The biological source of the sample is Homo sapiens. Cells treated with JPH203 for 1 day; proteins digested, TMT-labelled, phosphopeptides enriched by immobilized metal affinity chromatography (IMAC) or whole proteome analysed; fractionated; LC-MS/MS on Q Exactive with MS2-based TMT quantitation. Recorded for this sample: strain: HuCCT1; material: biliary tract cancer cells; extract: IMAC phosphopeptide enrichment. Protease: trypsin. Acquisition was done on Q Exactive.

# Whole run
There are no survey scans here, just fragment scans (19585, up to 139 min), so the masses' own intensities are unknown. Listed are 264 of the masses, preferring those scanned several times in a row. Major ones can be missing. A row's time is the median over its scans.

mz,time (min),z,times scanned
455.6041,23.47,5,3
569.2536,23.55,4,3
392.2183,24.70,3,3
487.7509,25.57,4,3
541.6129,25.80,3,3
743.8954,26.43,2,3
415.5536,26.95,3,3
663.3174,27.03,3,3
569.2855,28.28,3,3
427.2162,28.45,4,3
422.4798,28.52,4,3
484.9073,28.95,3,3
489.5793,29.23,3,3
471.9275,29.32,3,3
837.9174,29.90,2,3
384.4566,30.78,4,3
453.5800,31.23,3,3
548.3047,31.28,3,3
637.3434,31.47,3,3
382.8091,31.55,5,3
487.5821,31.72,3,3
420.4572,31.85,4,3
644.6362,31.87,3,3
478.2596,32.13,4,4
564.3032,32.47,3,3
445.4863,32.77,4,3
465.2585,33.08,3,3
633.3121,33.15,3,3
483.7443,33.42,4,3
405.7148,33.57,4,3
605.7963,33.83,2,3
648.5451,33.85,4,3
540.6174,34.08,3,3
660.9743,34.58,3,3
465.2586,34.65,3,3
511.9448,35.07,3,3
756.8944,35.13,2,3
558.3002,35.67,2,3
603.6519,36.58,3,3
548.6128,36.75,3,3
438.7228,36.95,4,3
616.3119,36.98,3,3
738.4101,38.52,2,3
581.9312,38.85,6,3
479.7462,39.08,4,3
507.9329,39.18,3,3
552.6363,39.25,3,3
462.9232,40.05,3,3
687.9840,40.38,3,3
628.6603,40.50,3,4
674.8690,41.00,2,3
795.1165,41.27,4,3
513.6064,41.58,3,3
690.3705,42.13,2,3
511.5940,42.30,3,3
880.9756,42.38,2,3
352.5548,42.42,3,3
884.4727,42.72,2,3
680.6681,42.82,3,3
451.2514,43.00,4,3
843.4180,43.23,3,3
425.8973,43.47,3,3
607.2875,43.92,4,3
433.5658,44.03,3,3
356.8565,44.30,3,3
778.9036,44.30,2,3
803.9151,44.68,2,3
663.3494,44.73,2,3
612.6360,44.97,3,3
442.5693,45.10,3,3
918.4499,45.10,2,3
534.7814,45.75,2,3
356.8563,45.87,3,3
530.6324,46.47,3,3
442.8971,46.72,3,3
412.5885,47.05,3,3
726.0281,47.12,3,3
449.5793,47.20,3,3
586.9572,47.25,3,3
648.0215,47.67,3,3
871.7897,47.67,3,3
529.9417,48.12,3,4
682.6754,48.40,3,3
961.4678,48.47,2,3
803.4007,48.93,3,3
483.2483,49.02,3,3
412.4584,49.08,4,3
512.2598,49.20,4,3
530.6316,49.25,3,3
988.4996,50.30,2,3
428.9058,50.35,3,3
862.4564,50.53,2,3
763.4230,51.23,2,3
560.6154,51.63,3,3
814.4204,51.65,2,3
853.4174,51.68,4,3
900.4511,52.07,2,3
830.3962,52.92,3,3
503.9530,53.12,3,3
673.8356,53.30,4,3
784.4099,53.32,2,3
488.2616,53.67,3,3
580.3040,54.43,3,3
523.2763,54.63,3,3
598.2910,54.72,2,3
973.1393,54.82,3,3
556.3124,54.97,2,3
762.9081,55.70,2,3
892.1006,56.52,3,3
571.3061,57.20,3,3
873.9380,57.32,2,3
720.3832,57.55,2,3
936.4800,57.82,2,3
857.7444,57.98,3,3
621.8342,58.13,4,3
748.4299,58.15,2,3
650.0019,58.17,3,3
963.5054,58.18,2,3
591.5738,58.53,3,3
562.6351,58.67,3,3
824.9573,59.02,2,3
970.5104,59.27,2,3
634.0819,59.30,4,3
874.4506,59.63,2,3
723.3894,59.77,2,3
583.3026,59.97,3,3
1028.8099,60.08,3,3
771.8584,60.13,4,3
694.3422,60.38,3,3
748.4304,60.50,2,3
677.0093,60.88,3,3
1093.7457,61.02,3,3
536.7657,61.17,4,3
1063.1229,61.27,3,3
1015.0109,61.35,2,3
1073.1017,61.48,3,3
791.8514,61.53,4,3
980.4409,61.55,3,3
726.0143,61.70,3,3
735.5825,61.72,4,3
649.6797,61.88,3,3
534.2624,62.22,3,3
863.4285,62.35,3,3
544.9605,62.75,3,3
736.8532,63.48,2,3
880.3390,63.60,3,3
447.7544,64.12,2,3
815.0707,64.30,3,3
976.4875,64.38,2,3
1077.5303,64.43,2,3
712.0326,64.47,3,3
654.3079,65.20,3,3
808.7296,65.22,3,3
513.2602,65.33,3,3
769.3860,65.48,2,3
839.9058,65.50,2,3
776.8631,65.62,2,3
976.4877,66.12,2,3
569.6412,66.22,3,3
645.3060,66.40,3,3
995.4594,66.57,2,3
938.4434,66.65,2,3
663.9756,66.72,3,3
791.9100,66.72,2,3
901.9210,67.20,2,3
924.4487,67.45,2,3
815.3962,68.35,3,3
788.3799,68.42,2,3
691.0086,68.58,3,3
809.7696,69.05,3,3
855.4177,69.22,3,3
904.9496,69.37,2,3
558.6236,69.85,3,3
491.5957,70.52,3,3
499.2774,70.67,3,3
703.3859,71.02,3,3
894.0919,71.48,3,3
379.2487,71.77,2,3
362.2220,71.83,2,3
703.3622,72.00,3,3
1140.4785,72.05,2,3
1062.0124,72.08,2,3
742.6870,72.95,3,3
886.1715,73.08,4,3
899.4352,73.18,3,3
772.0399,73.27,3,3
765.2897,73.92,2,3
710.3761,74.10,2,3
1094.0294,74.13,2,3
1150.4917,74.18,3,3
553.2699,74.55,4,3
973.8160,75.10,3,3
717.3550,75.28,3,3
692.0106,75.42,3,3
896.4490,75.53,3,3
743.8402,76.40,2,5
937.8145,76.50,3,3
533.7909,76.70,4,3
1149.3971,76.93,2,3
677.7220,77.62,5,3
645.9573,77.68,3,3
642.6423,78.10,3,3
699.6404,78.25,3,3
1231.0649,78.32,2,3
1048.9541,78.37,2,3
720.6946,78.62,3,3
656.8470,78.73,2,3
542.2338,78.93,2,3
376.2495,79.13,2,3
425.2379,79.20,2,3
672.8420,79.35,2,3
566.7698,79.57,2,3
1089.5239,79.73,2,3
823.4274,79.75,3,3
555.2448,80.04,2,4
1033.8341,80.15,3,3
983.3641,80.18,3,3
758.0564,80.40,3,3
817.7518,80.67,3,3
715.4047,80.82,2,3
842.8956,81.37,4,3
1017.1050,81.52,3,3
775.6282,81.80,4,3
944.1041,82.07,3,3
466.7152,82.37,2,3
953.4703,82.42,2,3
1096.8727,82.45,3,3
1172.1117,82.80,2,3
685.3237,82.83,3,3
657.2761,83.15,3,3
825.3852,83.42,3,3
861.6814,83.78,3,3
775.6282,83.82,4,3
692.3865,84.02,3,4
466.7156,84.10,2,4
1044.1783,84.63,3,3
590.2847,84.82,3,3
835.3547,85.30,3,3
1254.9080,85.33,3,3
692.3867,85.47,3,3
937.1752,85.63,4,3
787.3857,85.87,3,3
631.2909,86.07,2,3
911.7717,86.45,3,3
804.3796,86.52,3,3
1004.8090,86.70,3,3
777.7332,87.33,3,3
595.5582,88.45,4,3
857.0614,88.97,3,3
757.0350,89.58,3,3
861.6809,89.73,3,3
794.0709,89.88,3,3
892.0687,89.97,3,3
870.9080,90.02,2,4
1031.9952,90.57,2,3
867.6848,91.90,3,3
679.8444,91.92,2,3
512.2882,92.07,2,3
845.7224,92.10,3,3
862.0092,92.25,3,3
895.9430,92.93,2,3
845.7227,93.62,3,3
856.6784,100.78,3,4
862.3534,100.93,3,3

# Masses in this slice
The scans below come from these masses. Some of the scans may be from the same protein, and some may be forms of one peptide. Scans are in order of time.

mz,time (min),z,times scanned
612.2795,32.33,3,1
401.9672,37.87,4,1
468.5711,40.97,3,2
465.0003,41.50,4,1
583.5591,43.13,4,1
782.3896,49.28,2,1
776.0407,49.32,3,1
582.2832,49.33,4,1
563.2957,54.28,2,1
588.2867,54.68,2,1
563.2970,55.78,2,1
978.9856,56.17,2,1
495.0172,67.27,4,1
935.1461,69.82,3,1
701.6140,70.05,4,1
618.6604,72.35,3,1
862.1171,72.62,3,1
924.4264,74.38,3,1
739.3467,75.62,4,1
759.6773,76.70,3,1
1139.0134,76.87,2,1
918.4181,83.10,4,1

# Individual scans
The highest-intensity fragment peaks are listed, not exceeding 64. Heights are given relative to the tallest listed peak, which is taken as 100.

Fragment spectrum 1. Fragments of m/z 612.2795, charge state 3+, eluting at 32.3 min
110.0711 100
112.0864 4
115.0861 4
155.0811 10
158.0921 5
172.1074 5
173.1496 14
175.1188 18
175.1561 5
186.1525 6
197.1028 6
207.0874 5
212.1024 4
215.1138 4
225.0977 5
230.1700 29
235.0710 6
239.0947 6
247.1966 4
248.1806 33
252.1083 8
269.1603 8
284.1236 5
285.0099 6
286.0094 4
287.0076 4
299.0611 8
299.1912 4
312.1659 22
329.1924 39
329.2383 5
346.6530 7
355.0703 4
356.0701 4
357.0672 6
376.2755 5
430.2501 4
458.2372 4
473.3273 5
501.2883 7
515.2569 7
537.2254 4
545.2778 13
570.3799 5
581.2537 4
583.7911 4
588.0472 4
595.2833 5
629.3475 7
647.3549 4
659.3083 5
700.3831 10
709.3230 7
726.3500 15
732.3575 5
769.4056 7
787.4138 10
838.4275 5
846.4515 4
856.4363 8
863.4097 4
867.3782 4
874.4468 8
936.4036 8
Best candidate: [+229.1629]-S[+79.9663]TTQASSHNPGEPGR
Conf.: fair, 65%
Alternative assignments: [+229.1629]-ST[+79.9663]TQASSHNPGEPGR - speculative, 15%; [+229.1629]-STTQAS[+79.9663]SHNPGEPGR - speculative, 10%; [+229.1629]-STT[+79.9663]QASSHNPGEPGR - speculative, 5%
Localization is not certain.
Source protein: Specifically androgen-regulated gene protein (SARG, Q9BW04)
Annotation, assuming the first: imm. H (110.0711), y3 (329.1924), cleaved tag (230.1700), y3-17 (312.1659), y1 (175.1188), y7 (726.3500), b6-98 (787.4138), int. PG (155.0811), b5-98 (700.3831), b7-98 (874.4468), int. HN (252.1083), y5 (515.2569), b4-98 (629.3475), b3-98 (501.2883), int. SH-28 (197.1028), y6-17 (595.2833), int. SH (225.0977), int. PGE (284.1236), int. SH-18 (207.0874), y1-17 (158.0921), int. NP (212.1024), b6-18 (867.3782), b3-18 (581.2537), y2-17 (215.1138), imm. R-17 (112.0864), y4 (458.2372), y8 (863.4097)

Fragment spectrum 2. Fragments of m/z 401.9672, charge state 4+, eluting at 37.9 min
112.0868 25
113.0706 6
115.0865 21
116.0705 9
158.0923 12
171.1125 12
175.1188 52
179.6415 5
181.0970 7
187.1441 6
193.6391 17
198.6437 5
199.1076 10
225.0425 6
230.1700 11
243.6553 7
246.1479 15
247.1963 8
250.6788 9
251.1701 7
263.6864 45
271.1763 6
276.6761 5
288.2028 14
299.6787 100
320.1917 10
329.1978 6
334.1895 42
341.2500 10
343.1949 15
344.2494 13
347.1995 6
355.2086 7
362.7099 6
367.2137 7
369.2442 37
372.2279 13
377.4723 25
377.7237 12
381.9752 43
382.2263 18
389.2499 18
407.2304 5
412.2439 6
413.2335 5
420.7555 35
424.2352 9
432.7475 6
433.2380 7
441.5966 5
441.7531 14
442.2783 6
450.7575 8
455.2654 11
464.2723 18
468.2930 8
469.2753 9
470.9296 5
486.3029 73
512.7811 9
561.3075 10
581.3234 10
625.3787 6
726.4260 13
Best candidate: [+229.1629]-RPDS[+79.9663]PTRPTLR
Conf.: firm, 99%
Source protein: [F-actin]-monooxygenase MICAL3 (MICAL3, Q7RTP6)
Annotation: b3^2 (299.6787), y4 (486.3029), y1 (175.1188), b4-98^2 (334.1895), y7^2 (420.7555), imm. R-17 (112.0868), prec-98^4 (377.4723), y3 (389.2499), b1^2 (193.6391), y2 (288.2028), y6-17 (726.4260), y6^2 (372.2279), y1-17 (158.0923), prec-98^4 M+1 (377.7237), int. PT-28 (171.1125), y8-98^2 (455.2654), cleaved tag (230.1700), int. PT (199.1076), b3-17 (581.3234), y10-98^2 (561.3075), y9-98^2 (512.7811), y4-17 (469.2753), y4-18 (468.2930), y4^2 (243.6553), int. PTR (355.2086), int. PT-18 (181.0970), b6-98^2 (433.2380), y2-17 (271.1763), y5-17 (625.3787), y7-17^2 (412.2439)

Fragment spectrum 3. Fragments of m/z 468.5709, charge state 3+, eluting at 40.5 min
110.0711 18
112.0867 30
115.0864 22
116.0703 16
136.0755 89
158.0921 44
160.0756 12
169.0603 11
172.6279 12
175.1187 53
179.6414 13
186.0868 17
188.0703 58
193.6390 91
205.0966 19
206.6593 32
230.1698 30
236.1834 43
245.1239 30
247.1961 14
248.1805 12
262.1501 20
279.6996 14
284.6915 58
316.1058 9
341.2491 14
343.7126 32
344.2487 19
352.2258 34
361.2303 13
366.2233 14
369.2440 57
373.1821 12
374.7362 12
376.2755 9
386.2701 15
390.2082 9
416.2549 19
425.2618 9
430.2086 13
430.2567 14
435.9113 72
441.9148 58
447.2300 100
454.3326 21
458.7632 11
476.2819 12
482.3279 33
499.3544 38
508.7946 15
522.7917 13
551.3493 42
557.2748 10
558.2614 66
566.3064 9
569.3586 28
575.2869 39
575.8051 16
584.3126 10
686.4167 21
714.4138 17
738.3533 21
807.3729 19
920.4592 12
Best candidate: [+229.1629]-RLS[+79.9663]YQGQSR
Conf.: firm, 99%
Source protein: Specifically androgen-regulated gene protein (SARG, Q9BW04)
Annotation: y4 (447.2300), b1^2 (193.6390), imm. Y (136.0755), prec-98^3 (435.9113), y5-17 (558.2614), b3-98^2 (284.6915), y1 (175.1187), y1-17 (158.0921), y5 (575.2869), b2 (499.3544), b2-17 (482.3279), imm. R-17 (112.0867), y2-17 (245.1239), cleaved tag (230.1698), y6 (738.3533), y2 (262.1501), y7-98 (807.3729), int. QG (186.0868), b1 (386.2701), b4-98^2 (366.2233), b5-98^2 (430.2567), b7-98^2 (522.7917), y8-98 (920.4592), y3-17 (373.1821), b6-98^2 (458.7632), y5-18 (557.2748), b8-98^2 (566.3064), y3 (390.2082)

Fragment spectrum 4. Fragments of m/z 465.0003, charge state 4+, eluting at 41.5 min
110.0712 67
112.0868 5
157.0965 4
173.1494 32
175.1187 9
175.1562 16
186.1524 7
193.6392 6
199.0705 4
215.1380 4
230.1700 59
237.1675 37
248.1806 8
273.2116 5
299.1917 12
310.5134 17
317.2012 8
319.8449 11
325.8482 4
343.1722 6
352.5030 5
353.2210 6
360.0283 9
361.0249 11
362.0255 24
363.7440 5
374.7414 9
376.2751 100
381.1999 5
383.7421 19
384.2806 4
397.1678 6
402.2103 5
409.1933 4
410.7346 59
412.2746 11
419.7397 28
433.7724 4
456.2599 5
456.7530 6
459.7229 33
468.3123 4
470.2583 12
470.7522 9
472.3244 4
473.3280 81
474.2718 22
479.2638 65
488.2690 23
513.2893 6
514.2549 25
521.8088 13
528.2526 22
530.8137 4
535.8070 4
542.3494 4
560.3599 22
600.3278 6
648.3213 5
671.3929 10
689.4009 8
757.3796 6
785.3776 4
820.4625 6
Best candidate: [+229.1629]-S[+79.9663]IHRDHIESPK[+229.1629]
Conf.: firm, 99%
Source protein: Calmodulin-regulated spectrin-associated protein 2 (CAMSAP2, Q08AD1)
Annotation: y1 (376.2751), y2 (473.3280), imm. H (110.0712), b6-98^2 (479.2638), b5-98^2 (410.7346), cleaved tag (230.1700), y2^2 (237.1675), b5^2 (459.7229), b6^2 (528.2526), y3 (560.3599), b2-98 (412.2746), y4-18 (671.3929), y4 (689.4009), b4-98^2 (353.2210), b1 (397.1678), b8-98^2 (600.3278), b5-98 (820.4625), imm. R-17 (112.0868), b4^2 (402.2103), b6^3 (352.5030), int. HRD (409.1933), b7-98^2 (535.8070), y3-18 (542.3494)

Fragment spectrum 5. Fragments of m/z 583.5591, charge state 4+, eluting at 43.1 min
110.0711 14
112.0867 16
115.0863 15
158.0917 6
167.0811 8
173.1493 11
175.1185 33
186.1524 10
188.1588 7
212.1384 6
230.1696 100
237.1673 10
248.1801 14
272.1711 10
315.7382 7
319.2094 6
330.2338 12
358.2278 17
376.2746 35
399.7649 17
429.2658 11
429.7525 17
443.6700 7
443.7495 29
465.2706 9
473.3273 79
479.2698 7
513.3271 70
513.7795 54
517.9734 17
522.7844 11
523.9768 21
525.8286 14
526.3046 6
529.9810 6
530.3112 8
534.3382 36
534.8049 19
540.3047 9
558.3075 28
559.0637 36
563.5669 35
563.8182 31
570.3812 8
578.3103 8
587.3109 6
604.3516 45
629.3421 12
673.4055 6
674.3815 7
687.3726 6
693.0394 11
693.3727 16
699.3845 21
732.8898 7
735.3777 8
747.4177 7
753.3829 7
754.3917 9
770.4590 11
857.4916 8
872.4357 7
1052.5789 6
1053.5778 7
Best candidate: [+229.1629]-QAEATRAS[+79.9663]PPRSPAEPK[+229.1629]
Conf.: firm, 98%
Source protein: Uncharacterized protein C6orf132 (C6orf132, Q5T0Z8)
Annotation: cleaved tag (230.1696), y2 (473.3273), b8-98^2 (513.7795), y9^2 (604.3516), prec-98^4 (559.0637), y1 (376.2746), b6^2 (443.7495), b3 (558.3075), b1 (358.2278), imm. R-17 (112.0867), b4 (629.3421), a1 (330.2338), y5 (770.4590), b2 (429.2658), y2^2 (237.1673), y6 (857.4916), a3 (530.3112), y11-98^2 (674.3815), b7^2 (479.2698), y4 (673.4055)

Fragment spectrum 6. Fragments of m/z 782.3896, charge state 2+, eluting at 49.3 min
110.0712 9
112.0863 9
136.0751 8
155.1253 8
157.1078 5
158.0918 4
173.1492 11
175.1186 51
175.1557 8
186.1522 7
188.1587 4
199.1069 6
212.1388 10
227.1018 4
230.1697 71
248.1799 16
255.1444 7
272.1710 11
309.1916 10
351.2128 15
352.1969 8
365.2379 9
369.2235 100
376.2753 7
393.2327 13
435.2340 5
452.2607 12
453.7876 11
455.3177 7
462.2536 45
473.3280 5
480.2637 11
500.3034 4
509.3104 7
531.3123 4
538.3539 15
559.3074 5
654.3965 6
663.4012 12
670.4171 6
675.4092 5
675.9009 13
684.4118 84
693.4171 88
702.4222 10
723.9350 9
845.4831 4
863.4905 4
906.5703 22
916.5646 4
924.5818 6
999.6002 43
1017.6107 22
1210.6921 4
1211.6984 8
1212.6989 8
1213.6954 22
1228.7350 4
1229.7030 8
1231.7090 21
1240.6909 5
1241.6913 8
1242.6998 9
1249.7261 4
Best candidate: [+229.1629]-YS[+79.9663]PK[+229.1629]T[+79.9663]PPR
Conf.: firm, 99%
Source protein: E3 SUMO-protein ligase RanBP2 (RANBP2, P49792) (or a close relative)
Annotation: y3 (369.2235), cleaved tag (230.1697), y1 (175.1186), b2-98 (462.2536), y6-98 (906.5703), y3-18 (351.2128), b1 (393.2327), y4-98 (452.2607), y2 (272.1710), y6-98^2 (453.7876), a1 (365.2379), imm. R-17 (112.0863), imm. Y (136.0751), y3-17 (352.1969), y2-17 (255.1444), y1-18 (157.1078), b3-98 (559.3074), b4-98 (916.5646), y1-17 (158.0918)

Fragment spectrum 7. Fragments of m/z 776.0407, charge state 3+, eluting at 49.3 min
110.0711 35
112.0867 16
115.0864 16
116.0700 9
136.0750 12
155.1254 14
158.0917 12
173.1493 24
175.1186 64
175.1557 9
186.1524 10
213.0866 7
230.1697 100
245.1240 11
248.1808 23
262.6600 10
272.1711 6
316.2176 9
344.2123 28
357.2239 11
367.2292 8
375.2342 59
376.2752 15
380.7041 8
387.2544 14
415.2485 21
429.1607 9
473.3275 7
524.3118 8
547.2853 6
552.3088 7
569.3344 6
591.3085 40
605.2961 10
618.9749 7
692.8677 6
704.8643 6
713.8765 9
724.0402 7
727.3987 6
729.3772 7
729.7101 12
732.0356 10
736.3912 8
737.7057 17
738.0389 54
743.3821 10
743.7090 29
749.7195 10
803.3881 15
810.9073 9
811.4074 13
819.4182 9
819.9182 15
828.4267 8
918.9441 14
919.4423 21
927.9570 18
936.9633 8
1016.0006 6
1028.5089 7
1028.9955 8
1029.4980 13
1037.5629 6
Best candidate: [+229.1629]-NAHS[+79.9663]RLESYRPDTDLSR
Conf.: fair, 65%
Alternative assignments: [+229.1629]-NAHSRLES[+79.9663]YRPDTDLSR - speculative, 30%
Localization is not certain.
Source protein: Cyclin-Y (CCNY, Q8ND76)
Annotation, assuming the first: cleaved tag (230.1697), y1 (175.1186), y3 (375.2342), y5 (591.3085), imm. H (110.0711), b1 (344.2123), b2 (415.2485), imm. R-17 (112.0867), y7 (803.3881), b12-98^2 M+1 (819.9182), a2 (387.2544), y1-17 (158.0917), imm. Y (136.0750), y2-17 (245.1240), y3-18 (357.2239), prec-98^3 (743.3821), y10^2 (605.2961), b12-98^2 (819.4182), int. PDTD (429.1607), a1 (316.2176), a3 (524.3118), b3 (552.3088)

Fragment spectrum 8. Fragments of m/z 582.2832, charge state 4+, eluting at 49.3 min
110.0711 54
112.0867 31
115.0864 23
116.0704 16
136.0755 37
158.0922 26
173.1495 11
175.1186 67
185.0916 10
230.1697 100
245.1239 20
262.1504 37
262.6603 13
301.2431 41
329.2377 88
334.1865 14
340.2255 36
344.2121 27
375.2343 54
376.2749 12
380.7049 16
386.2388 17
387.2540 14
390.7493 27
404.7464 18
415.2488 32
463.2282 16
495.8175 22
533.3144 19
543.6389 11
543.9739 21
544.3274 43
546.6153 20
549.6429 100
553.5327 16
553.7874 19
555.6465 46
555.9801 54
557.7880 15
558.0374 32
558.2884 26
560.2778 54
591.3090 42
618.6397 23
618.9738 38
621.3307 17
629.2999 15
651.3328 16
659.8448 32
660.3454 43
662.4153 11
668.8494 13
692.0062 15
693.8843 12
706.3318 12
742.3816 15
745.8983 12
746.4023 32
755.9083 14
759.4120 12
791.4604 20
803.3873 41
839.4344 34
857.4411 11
Best candidate: [+229.1629]-NAHS[+79.9663]RLESYRPDTDLSR
Conf.: tentative, 60%
Alternative assignments: [+229.1629]-NAHSRLES[+79.9663]YRPDTDLSR - speculative, 30%; [+229.1629]-NAHSRLESY[+79.9663]RPDTDLSR - speculative, 5%
Localization is not certain.
Source protein: Cyclin-Y (CCNY, Q8ND76)
Annotation, assuming the first: cleaved tag (230.1697), y1 (175.1186), imm. H (110.0711), y3 (375.2343), y5 (591.3090), y7 (803.3873), imm. Y (136.0755), y2 (262.1504), b2 (415.2488), prec-98^4 M+1 (558.0374), imm. R-17 (112.0867), b1 (344.2121), y1-17 (158.0922), prec-98^4 M+2 (558.2884), y2-17 (245.1239), b4-98 (621.3307), prec-98^4 (557.7880), a2 (387.2540), y6 (706.3318)

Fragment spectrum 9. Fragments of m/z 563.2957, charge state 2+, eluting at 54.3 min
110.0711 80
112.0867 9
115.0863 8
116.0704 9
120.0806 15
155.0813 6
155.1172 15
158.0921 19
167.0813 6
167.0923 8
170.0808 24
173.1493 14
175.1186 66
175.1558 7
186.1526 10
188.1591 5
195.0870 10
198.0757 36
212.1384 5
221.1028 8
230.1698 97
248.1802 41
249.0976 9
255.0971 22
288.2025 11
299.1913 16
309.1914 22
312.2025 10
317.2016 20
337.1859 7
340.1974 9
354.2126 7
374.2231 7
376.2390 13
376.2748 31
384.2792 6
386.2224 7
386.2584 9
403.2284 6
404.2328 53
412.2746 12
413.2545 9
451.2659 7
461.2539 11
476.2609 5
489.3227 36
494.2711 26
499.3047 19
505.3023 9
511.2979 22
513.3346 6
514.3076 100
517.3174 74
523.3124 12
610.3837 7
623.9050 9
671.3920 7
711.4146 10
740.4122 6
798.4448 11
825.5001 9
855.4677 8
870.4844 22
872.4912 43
Best candidate: [+229.1629]-SSLPGS[+79.9663]LR
Conf.: firm, 99%
Source protein: Uncharacterized protein C6orf132 (C6orf132, Q5T0Z8)
Annotation: prec-98^2 (514.3076), cleaved tag (230.1698), b3 (517.3174), y1 (175.1186), b2 (404.2328), a3 (489.3227), y5-98 (511.2979), b1 (317.2016), y1-17 (158.0921), b3-18 (499.3047), a2 (376.2390), y2 (288.2025), y7-98 (711.4146), imm. R-17 (112.0867), b2-18 (386.2224), b5 (671.3920), b6-98 (740.4122)

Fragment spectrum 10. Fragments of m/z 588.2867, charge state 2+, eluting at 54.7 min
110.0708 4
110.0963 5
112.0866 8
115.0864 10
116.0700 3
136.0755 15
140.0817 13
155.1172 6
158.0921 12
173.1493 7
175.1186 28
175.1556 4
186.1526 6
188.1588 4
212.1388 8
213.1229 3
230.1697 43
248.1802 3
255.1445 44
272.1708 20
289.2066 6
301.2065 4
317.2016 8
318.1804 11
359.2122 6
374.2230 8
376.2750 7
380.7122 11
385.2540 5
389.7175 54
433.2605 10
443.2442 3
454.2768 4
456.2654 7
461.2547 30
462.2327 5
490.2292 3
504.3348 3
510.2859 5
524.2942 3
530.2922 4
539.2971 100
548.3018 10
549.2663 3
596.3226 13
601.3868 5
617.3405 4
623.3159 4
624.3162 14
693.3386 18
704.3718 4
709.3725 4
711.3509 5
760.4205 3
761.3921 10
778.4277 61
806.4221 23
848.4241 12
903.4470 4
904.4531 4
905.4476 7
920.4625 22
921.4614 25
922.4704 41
Best candidate: [+229.1629]-SGSYS[+79.9663]LPR
Conf.: firm, 99%
Source protein: Specifically androgen-regulated gene protein (SARG, Q9BW04)
Annotation: prec-98^2 (539.2971), y2-17 (255.1445), cleaved tag (230.1697), b3 (461.2547), y1 (175.1186), b6-98 (806.4221), y2 (272.1708), b5-98 (693.3386), imm. Y (136.0755), b4 (624.3162), a4 (596.3226), y1-17 (158.0921), y7-98 (761.3921), a3 (433.2605), imm. R-17 (112.0866), b1 (317.2016), b2 (374.2230), a1 (289.2066), y3 (385.2540), y4-98 (454.2768), y6-98 (704.3718), y5-98 (617.3405), b3-18 (443.2442)

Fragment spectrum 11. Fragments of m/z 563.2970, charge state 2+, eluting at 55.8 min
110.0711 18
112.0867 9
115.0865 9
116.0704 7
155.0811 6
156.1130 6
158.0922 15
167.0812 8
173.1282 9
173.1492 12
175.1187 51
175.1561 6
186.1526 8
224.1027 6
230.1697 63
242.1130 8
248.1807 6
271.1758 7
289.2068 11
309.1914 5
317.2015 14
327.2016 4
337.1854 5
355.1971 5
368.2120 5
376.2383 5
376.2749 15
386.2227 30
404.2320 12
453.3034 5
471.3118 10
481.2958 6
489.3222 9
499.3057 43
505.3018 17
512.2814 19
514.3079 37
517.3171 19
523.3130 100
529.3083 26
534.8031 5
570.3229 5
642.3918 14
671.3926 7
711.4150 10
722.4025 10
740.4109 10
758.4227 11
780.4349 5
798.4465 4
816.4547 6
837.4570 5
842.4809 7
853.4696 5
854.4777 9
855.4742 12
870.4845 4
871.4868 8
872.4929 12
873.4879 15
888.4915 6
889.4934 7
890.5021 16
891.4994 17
Best candidate: [+229.1629]-SS[+79.9663]LPGSLR
Conf.: firm, 98%
Source protein: Uncharacterized protein C6orf132 (C6orf132, Q5T0Z8)
Annotation: cleaved tag (230.1697), y1 (175.1187), b3-98 (499.3057), prec-98^2 (514.3079), b2-98 (386.2227), y5 (529.3083), y5-17 (512.2814), y1-17 (158.0922), b1 (317.2015), y6 (642.3918), a1 (289.2068), b6-98 (740.4109), y7-98 (711.4150), imm. R-17 (112.0867), int. PGS (242.1130), y2-17 (271.1758), int. PGS-18 (224.1027), int. LPGS (355.1971)

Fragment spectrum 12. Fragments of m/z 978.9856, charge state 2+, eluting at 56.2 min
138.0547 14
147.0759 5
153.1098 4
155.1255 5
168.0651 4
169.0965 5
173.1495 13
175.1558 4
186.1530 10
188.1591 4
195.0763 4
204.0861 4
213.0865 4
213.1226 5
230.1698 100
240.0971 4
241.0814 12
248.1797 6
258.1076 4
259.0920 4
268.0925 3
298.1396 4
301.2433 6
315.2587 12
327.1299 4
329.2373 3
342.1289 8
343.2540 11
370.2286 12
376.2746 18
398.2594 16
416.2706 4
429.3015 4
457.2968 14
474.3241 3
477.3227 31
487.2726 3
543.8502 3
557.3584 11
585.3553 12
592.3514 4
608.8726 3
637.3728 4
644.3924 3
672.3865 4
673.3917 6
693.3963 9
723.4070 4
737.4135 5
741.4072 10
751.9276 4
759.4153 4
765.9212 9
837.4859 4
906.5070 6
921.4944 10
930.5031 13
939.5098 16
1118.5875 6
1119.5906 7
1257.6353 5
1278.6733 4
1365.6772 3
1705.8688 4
Best candidate: [+229.1629]-LNQSS[+79.9663]PDNVTDTK[+229.1629]
Conf.: firm, 98%
Source protein: Calmodulin-regulated spectrin-associated protein 2 (CAMSAP2, Q08AD1)
Annotation: cleaved tag (230.1698), y2 (477.3227), y1 (376.2746), b2 (457.2968), b3 (585.3553), a1 (315.2587), b1 (343.2540), a3 (557.3584), b5-98 (741.4072), y4 (693.3963), y8 M+1 (1119.5906), y6 (906.5070), y8 (1118.5875), y3 (592.3514), a2 (429.3015), b4 (672.3865), int. PDN (327.1299), a4 (644.3924)

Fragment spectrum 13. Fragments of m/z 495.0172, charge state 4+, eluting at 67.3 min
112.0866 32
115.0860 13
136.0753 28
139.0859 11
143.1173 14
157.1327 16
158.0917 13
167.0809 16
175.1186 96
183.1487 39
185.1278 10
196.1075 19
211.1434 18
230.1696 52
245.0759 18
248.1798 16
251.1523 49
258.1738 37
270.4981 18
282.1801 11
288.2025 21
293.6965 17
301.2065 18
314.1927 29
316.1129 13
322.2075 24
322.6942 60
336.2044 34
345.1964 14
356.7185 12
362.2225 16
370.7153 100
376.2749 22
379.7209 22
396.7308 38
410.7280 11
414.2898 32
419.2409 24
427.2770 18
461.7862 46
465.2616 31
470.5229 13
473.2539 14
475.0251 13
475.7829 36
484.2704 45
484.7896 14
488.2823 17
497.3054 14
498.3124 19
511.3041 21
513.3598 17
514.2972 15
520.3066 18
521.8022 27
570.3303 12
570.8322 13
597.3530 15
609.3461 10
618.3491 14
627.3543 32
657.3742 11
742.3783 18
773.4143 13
Best candidate: [+229.1629]-DRLGS[+79.9663]PLAVDEALRR
Conf.: firm, 99%
Source protein: [F-actin]-monooxygenase MICAL3 (MICAL3, Q7RTP6)
Annotation: b5-98^2 (370.7153), y1 (175.1186), y5^2 (322.6942), cleaved tag (230.1696), b2^2 (251.1523), b2-17 (484.2704), int. PL-28 (183.1487), y4^2 (258.1738), b7-98^2 (475.7829), b4^2 (336.2044), y5-17 (627.3543), imm. R-17 (112.0866), y8^2 (465.2616), y2-17 (314.1927), y9^2 (521.8022), b6-98^2 (419.2409), b8-98^2 (511.3041), y4-17 (498.3124), y3-17 (427.2770), int. PL (211.1434), y6-17 (742.3783), int. DE (245.0759), int. LA-28 (157.1327), b3-17 (597.3530), b1 (345.1964), b10-98^2 (618.3491), y1-17 (158.0917), int. DEA (316.1129), prec-98^4 (470.5229), y10^2 M+1 (570.8322), y10^2 (570.3303), int. PLA (282.1801), int. LA (185.1278)

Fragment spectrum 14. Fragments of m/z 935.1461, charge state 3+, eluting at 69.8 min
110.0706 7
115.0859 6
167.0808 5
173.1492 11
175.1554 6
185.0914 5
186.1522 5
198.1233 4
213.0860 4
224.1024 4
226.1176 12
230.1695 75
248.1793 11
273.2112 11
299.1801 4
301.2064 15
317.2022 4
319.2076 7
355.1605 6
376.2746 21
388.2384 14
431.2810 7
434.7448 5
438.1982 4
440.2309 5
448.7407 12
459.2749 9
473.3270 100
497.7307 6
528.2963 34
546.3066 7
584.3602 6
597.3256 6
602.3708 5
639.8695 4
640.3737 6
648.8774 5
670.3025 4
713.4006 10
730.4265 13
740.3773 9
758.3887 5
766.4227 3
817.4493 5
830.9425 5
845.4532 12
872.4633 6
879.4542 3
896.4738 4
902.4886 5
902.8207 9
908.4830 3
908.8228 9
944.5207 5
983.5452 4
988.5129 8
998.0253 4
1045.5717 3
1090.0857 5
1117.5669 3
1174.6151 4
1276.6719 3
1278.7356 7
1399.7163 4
Best candidate: [+229.1629]-ASAS[+79.9663]PDRIPSLPQETVDQEPK[+229.1629]
Conf.: firm, 98%
Source protein: Polycomb group protein ASXL1 (ASXL1, Q8IXJ9)
Annotation: y2 (473.3270), cleaved tag (230.1695), b4-98 (528.2963), y1 (376.2746), b1 (301.2064), b2 (388.2384), y4 (730.4265), int. PQ (226.1176), y5 (845.4532), b7-98^2 (448.7407), a1 (273.2112), y4-17 (713.4006), b3 (459.2749), b6-98 (740.3773), prec-98^3 M+1 (902.8207), b17-98^2 (988.5129), a3 (431.2810), y3-18 (584.3602), int. PQE (355.1605), b10-98^2 (597.3256), b7^2 (497.7307), y3 (602.3708), y6 (944.5207), int. PS (185.0914), int. PS-18 (167.0808), b14-98^2 (830.9425), prec-98^3 (902.4886), y15^2 (983.5452), b7-98 (896.4738), y8 (1174.6151), y10 (1399.7163), int. PQETVD (670.3025), int. PQ-28 (198.1233), int. PD (213.0860), b13-98^2 (766.4227), y7 (1045.5717)

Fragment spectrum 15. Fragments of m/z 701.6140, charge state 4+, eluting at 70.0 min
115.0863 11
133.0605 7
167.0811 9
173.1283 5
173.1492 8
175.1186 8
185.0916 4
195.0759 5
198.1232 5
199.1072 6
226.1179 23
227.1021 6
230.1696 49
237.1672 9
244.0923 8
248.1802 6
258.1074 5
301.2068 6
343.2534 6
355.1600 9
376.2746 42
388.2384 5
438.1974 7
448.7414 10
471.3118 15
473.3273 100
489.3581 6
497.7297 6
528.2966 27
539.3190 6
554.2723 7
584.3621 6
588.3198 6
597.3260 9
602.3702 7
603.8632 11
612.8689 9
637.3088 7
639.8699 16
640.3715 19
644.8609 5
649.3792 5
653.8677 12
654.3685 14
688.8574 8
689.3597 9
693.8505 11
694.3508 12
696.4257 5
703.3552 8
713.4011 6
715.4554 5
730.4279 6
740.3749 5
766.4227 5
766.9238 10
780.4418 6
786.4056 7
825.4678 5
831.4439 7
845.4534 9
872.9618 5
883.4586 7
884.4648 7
The same neutral mass as scan 14, at another charge and at about the same time. Shared peaks include scan 14's b1, b2, b7^2, y1, y2, y3, y4 and y5.
Best candidate: [+229.1629]-ASAS[+79.9663]PDRIPSLPQETVDQEPK[+229.1629]
Conf.: firm, 98%
Source protein: Polycomb group protein ASXL1 (ASXL1, Q8IXJ9)
Annotation: y2 (473.3273), cleaved tag (230.1696), y1 (376.2746), b4-98 (528.2966), int. PQ (226.1179), b11-98^2 M+1 (654.3685), b11-98^2 (653.8677), b11-18^2 M+1 (694.3508), b11-18^2 (693.8505), b7-98^2 (448.7414), int. PQE (355.1600), b10-98^2 (597.3260), int. PS-18 (167.0811), y2^2 (237.1672), y5 (845.4534), int. DQ (244.0923), b10-18^2 (637.3088), b8^2 (554.2723), y3 (602.3702), y4-17 (713.4011), b1 (301.2068), b7^2 (497.7297), y3-18 (584.3621), y4 (730.4279), int. EP-28 (199.1072), int. EP (227.1021), b6-98 (740.3749), int. QE (258.1074), b2 (388.2384), b13-98^2 (766.4227), int. PQ-28 (198.1232), int. PS (185.0916)

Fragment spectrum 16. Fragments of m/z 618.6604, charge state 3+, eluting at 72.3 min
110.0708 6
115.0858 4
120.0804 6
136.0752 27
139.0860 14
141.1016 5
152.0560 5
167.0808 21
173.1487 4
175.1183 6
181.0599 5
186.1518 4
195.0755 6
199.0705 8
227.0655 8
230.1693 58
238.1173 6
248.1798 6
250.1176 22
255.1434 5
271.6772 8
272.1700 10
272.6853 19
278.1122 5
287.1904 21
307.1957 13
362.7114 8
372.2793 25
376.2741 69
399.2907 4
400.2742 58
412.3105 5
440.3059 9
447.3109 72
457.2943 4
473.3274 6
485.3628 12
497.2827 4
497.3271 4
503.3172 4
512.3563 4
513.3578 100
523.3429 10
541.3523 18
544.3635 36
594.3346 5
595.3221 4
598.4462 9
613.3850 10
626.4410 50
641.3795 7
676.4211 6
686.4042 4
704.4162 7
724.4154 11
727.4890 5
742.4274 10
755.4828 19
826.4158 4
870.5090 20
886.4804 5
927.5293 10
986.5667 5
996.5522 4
Best candidate: [+229.1629]-GILLEDGSES[+79.9663]PAK[+229.1629]
Conf.: firm, 98%
Source protein: Retinoblastoma-like protein 2 (RBL2, Q08999)
Annotation: b3 (513.3578), y2 (447.3109), y1 (376.2741), b2 (400.2742), cleaved tag (230.1693), b4 (626.4410), y3 (544.3635), a2 (372.2793), b1 (287.1904), b6 (870.5090), b5 (755.4828), y3^2 (272.6853), y4-98^2 (307.1957), a3 (485.3628), y4-98 (613.3850), b7 (927.5293), y5-98 (742.4274), a4 (598.4462), a5 (727.4890), y7-98 (886.4804), b8-18 (996.5522)

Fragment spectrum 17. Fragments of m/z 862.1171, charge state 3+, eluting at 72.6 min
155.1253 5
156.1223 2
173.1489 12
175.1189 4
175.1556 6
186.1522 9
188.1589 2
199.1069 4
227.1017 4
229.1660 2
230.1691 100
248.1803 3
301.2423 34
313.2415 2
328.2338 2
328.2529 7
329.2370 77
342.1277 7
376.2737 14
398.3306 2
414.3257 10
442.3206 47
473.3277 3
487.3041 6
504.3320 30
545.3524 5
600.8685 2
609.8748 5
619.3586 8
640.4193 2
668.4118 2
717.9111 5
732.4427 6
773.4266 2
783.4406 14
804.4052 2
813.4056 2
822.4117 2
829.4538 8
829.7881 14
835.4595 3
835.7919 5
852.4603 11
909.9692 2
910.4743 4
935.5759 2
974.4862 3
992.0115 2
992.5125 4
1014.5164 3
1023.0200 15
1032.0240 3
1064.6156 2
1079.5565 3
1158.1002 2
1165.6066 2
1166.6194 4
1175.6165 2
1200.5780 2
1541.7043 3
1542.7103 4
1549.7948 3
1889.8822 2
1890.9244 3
Best candidate: [+229.1629]-VIPEDASES[+79.9663]EEK[+229.1629]LDQK[+229.1629]
Conf.: fair, 65%
Alternative assignments: [+229.1629]-VIPEDAS[+79.9663]ESEEK[+229.1629]LDQK[+229.1629] - speculative, 35%
Localization is not certain.
Source protein: Activity-dependent neuroprotector homeobox protein (ADNP, Q9H2P0)
Annotation, assuming the first: cleaved tag (230.1691), b1 (329.2370), b2 (442.3206), a1 (301.2423), y2 (504.3320), y14-98^2 (1023.0200), prec-98^3 M+1 (829.7881), b5 (783.4406), y1 (376.2737), y11-98^2 (852.4603), a2 (414.3257), y3 (619.3586), prec-98^3 (829.4538), int. PED (342.1277), y4 (732.4427), y2-17 (487.3041), y5^2 (545.3524), y6^2 (609.8748), int. PE (227.1017), y12-98^2 M+1 (910.4743), int. PE-28 (199.1069), b14-98^2 M+1 (992.5125), b13-18^2 (974.4862), y15-98^2 (1079.5565), y9-18^2 (813.4056), y9-98^2 (773.4266), y12-98^2 (909.9692), b4 (668.4118), b14-98^2 (992.0115), y9^2 (822.4117), y6-18^2 (600.8685), a4 (640.4193)

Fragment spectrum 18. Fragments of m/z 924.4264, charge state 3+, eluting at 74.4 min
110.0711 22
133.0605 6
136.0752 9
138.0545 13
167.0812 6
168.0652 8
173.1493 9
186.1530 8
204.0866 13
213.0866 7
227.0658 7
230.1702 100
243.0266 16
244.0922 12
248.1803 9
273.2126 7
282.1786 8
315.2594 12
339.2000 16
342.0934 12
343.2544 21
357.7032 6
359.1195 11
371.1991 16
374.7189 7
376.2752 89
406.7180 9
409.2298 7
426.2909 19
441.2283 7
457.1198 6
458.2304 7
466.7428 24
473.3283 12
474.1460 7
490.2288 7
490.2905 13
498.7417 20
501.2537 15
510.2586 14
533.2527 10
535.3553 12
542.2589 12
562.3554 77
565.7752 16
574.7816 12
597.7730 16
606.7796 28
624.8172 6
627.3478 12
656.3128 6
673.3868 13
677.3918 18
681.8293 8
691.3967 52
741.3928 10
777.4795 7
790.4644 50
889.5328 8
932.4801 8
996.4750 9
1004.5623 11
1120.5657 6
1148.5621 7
Best candidate: [+229.1629]-LM[+15.9949]HNAS[+79.9663]DSEVDQDDVVEWK[+229.1629]
Conf.: firm, 98%
Source protein: Activity-dependent neuroprotector homeobox protein (ADNP, Q9H2P0)
Annotation: cleaved tag (230.1702), y1 (376.2752), y2 (562.3554), y3 (691.3967), y4 (790.4644), b9-98^2 (606.7796), imm. H (110.0711), b1 (343.2544), b7-98^2 (498.7417), b2-64 (426.2909), b4-64 (677.3918), b4^2 (371.1991), b2 (490.2905), y3-18 (673.3868), int. DQ (244.0922), b8-98^2 (542.2589), b3 (627.3478), a1 (315.2594), int. DQD (359.1195), y6 (1004.5623), b4 (741.3928), b5^2 (406.7180), b7-98 (996.4750), y5 (889.5328), int. DQDD (474.1460), b6-98^2 (441.2283), b10-98^2 (656.3128)

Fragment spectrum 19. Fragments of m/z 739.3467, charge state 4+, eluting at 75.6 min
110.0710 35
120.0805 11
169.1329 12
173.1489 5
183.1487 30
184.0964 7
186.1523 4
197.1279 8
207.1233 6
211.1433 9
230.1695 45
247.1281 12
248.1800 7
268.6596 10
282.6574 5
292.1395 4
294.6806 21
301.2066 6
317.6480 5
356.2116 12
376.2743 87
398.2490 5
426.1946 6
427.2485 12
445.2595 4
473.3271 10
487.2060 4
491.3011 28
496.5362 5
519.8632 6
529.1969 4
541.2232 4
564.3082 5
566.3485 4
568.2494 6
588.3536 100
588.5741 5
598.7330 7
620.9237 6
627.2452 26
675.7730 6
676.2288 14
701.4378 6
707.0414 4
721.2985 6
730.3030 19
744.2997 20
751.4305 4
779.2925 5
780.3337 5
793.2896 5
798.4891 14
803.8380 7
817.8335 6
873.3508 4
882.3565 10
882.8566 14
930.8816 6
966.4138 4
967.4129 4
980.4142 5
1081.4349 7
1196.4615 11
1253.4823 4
Best candidate: [+229.1629]-GS[+79.9663]AHGDDDDDGPHFEPVVPLPDK[+229.1629]
Conf.: firm, 99%
Source protein: E3 SUMO-protein ligase RanBP2 (RANBP2, P49792)
Annotation: y3 (588.3536), y1 (376.2743), cleaved tag (230.1695), imm. H (110.0710), int. PL-28 (183.1487), y2 (491.3011), b11-98^2 (627.2452), y3^2 (294.6806), b13-98^2 (744.2997), y5 (798.4891), b15-98^2 M+1 (882.8566), b11^2 (676.2288), b3-98 (427.2485), int. PV-28 (169.1329), b2-98 (356.2116), b10-98 (1196.4615), imm. F (120.0805), b15-98^2 (882.3565), int. PL (211.1433), int. PV (197.1279), b10-98^2 (598.7330), b9-98 (1081.4349), b14-98^2 (817.8335), y4 (701.4378), b12-98^2 (675.7730), b16-98^2 (930.8816), a2 (426.1946), b17-98^2 (980.4142), b13^2 (793.2896), b4-98 (564.3082), b4-98^2 (282.6574), b13^3 (529.1969), b8-98 M+1 (967.4129), b11-98 (1253.4823), b9-98^2 (541.2232), int. GPH (292.1395), b8-98 (966.4138)

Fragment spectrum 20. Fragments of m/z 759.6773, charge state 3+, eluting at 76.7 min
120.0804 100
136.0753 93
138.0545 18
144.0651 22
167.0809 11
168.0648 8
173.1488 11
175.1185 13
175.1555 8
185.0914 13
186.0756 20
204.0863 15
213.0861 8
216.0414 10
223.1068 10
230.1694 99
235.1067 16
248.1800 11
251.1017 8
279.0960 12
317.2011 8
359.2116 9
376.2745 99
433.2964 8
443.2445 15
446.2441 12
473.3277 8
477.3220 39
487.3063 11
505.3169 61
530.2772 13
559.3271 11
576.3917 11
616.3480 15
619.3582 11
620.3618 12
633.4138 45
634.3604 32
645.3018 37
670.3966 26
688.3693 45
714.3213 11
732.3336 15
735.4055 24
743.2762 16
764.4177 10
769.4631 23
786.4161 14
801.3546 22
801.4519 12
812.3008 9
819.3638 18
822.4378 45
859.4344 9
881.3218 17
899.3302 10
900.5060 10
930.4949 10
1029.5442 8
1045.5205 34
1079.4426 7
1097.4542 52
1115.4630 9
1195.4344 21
Best candidate: [+229.1629]-SGS[+79.9663]SDSSYDFLSTEEK[+229.1629]
Conf.: fair, 80%
Alternative assignments: [+229.1629]-SGSS[+79.9663]DSSYDFLSTEEK[+229.1629] - speculative, 15%
Localization is not certain.
Source protein: Specifically androgen-regulated gene protein (SARG, Q9BW04)
Annotation, assuming the first: imm. F (120.0804), y1 (376.2745), cleaved tag (230.1694), imm. Y (136.0753), y2 (505.3169), b9-98 (1097.4542), y5 (822.4378), b5-98 (645.3018), y3 (634.3604), y4 (735.4055), b9 (1195.4344), b7-98 (819.3638), b5 (743.2762), b3-98 (443.2445), b6-98 (732.3336), y3-18 (616.3480), b4-98 (530.2772), int. YD (279.0960), y2-18 (487.3063), b7-18 (899.3302), int. SY-28 (223.1068), b6-18 (812.3008), int. SY (251.1017), b1 (317.2011)

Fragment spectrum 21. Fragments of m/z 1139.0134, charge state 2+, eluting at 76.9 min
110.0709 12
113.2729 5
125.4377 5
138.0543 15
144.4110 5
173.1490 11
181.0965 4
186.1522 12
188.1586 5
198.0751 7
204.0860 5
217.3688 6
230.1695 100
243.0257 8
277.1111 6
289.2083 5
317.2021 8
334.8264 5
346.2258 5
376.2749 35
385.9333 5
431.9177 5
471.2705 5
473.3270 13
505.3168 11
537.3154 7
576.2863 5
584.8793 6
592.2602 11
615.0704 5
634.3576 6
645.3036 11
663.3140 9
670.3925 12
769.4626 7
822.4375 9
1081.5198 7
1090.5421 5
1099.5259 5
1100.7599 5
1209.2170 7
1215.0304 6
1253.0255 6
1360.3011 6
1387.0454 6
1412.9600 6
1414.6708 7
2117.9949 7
Best candidate: [+229.1629]-SGSSDS[+79.9663]SYDFLSTEEK[+229.1629]
Conf.: tentative, 45%
Alternative assignments: [+229.1629]-SGSSDSSY[+79.9663]DFLSTEEK[+229.1629] - speculative, 25%; [+229.1629]-SGSSDSS[+79.9663]YDFLSTEEK[+229.1629] - speculative, 15%
Localization is not certain.
Source protein: Specifically androgen-regulated gene protein (SARG, Q9BW04)
Annotation, assuming the first: cleaved tag (230.1695), y1 (376.2749), b5-18 (645.3036), y2 (505.3168), b5 (663.3140), y5 (822.4375), b1 (317.2021), y3 (634.3576), a1 (289.2083), a2 (346.2258)

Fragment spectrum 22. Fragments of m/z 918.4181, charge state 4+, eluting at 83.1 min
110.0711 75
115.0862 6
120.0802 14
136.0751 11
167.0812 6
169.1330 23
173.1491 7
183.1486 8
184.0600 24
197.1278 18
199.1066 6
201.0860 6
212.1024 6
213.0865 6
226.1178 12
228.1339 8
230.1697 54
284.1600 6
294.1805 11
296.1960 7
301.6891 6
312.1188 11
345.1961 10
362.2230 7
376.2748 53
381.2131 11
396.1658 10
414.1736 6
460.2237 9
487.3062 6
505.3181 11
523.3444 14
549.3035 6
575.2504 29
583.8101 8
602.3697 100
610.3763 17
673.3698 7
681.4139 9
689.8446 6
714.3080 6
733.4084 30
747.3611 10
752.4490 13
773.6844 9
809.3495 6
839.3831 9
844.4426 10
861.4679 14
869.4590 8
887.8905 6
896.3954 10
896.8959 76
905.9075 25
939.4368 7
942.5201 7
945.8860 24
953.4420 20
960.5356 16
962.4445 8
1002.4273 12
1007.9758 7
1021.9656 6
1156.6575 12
Best candidate: [+229.1629]-DDDAYK[+229.1629]T[+79.9663]EDS[+79.9663]DDIHFEPVVQMPEK[+229.1629]
Conf.: firm, 99%
Source protein: E3 SUMO-protein ligase RanBP2 (RANBP2, P49792) (or a close relative)
Annotation: y3 (602.3697), imm. H (110.0711), cleaved tag (230.1697), y1 (376.2748), y4 (733.4084), b3 (575.2504), b12-98^2 (945.8860), int. PV-28 (169.1330), int. PV (197.1278), y6 (960.5356), y5 (861.4679), imm. F (120.0802), y8 (1156.6575), b13-98^2 (1002.4273), imm. Y (136.0751), y2 (505.3181), b9-98^2 (747.3611), b1 (345.1961), y5-17 (844.4426), int. HFE-18 (396.1658), b2 (460.2237), b6^2 (583.8101), int. VQ (228.1339), y6-18 (942.5201), int. PVV (296.1960), y3^2 (301.6891), b8-98^2 (689.8446), b5 (809.3495), int. HFE (414.1736), y2-18 (487.3062)

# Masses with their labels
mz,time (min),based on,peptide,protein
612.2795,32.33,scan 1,[+229.1629]-S[+79.9663]TTQASSHNPGEPGR (site uncertain),SARG
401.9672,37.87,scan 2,[+229.1629]-RPDS[+79.9663]PTRPTLR,MICAL3
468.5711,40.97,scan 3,[+229.1629]-RLS[+79.9663]YQGQSR,SARG
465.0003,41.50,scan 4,[+229.1629]-S[+79.9663]IHRDHIESPK[+229.1629],CAMSAP2
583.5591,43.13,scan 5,[+229.1629]-QAEATRAS[+79.9663]PPRSPAEPK[+229.1629],C6orf132
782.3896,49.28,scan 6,[+229.1629]-YS[+79.9663]PK[+229.1629]T[+79.9663]PPR,RANBP2 (or a close relative)
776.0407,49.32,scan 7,[+229.1629]-NAHS[+79.9663]RLESYRPDTDLSR (site uncertain),CCNY
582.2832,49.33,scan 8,[+229.1629]-NAHS[+79.9663]RLESYRPDTDLSR (site uncertain),CCNY
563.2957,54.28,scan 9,[+229.1629]-SSLPGS[+79.9663]LR,C6orf132
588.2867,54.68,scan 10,[+229.1629]-SGSYS[+79.9663]LPR,SARG
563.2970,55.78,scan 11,[+229.1629]-SS[+79.9663]LPGSLR,C6orf132
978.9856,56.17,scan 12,[+229.1629]-LNQSS[+79.9663]PDNVTDTK[+229.1629],CAMSAP2
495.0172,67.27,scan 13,[+229.1629]-DRLGS[+79.9663]PLAVDEALRR,MICAL3
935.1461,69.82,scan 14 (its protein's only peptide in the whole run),[+229.1629]-ASAS[+79.9663]PDRIPSLPQETVDQEPK[+229.1629],ASXL1 (rests on one peptide)
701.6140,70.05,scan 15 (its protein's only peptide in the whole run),[+229.1629]-ASAS[+79.9663]PDRIPSLPQETVDQEPK[+229.1629],ASXL1 (rests on one peptide)
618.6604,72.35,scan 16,[+229.1629]-GILLEDGSES[+79.9663]PAK[+229.1629],RBL2
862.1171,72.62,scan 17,[+229.1629]-VIPEDASES[+79.9663]EEK[+229.1629]LDQK[+229.1629] (site uncertain),ADNP
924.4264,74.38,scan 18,[+229.1629]-LM[+15.9949]HNAS[+79.9663]DSEVDQDDVVEWK[+229.1629],ADNP
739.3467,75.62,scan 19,[+229.1629]-GS[+79.9663]AHGDDDDDGPHFEPVVPLPDK[+229.1629],RANBP2
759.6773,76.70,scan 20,[+229.1629]-SGS[+79.9663]SDSSYDFLSTEEK[+229.1629] (site uncertain),SARG
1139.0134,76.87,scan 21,[+229.1629]-SGSSDS[+79.9663]SYDFLSTEEK[+229.1629] (site uncertain),SARG
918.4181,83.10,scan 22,[+229.1629]-DDDAYK[+229.1629]T[+79.9663]EDS[+79.9663]DDIHFEPVVQMPEK[+229.1629],RANBP2 (or a close relative)

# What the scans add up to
- Scans 1, 3, 10, 20 and 21: 4 peptides of Specifically androgen-regulated gene protein (SARG, Q9BW04). These scans cover residues 33-48, 129-136, 149-163 and 558-566 of its 601 residues.
- Scans 2 and 13: 2 peptides of [F-actin]-monooxygenase MICAL3 (MICAL3, Q7RTP6). These scans cover residues 1306-1320 and 1646-1656 of its 2002 residues.
- Scans 4 and 12: 2 peptides of Calmodulin-regulated spectrin-associated protein 2 (CAMSAP2, Q08AD1). These scans cover residues 595-607 and 1268-1278 of its 1489 residues.
- Scans 5, 9 and 11: 2 peptides of Uncharacterized protein C6orf132 (C6orf132, Q5T0Z8). These scans cover residues 268-284 and 862-869 of its 1188 residues.
- Scans 6, 19 and 22: 3 peptides of E3 SUMO-protein ligase RanBP2 (RANBP2, P49792). These scans cover residues 795-802, 1159-1181 and 1999-2022 of its 3224 residues. 2 of the peptides could also come from a close relative.
- Scans 17 and 18: 2 peptides of Activity-dependent neuroprotector homeobox protein (ADNP, Q9H2P0). These scans cover residues 915-930 and 948-966 of its 1102 residues.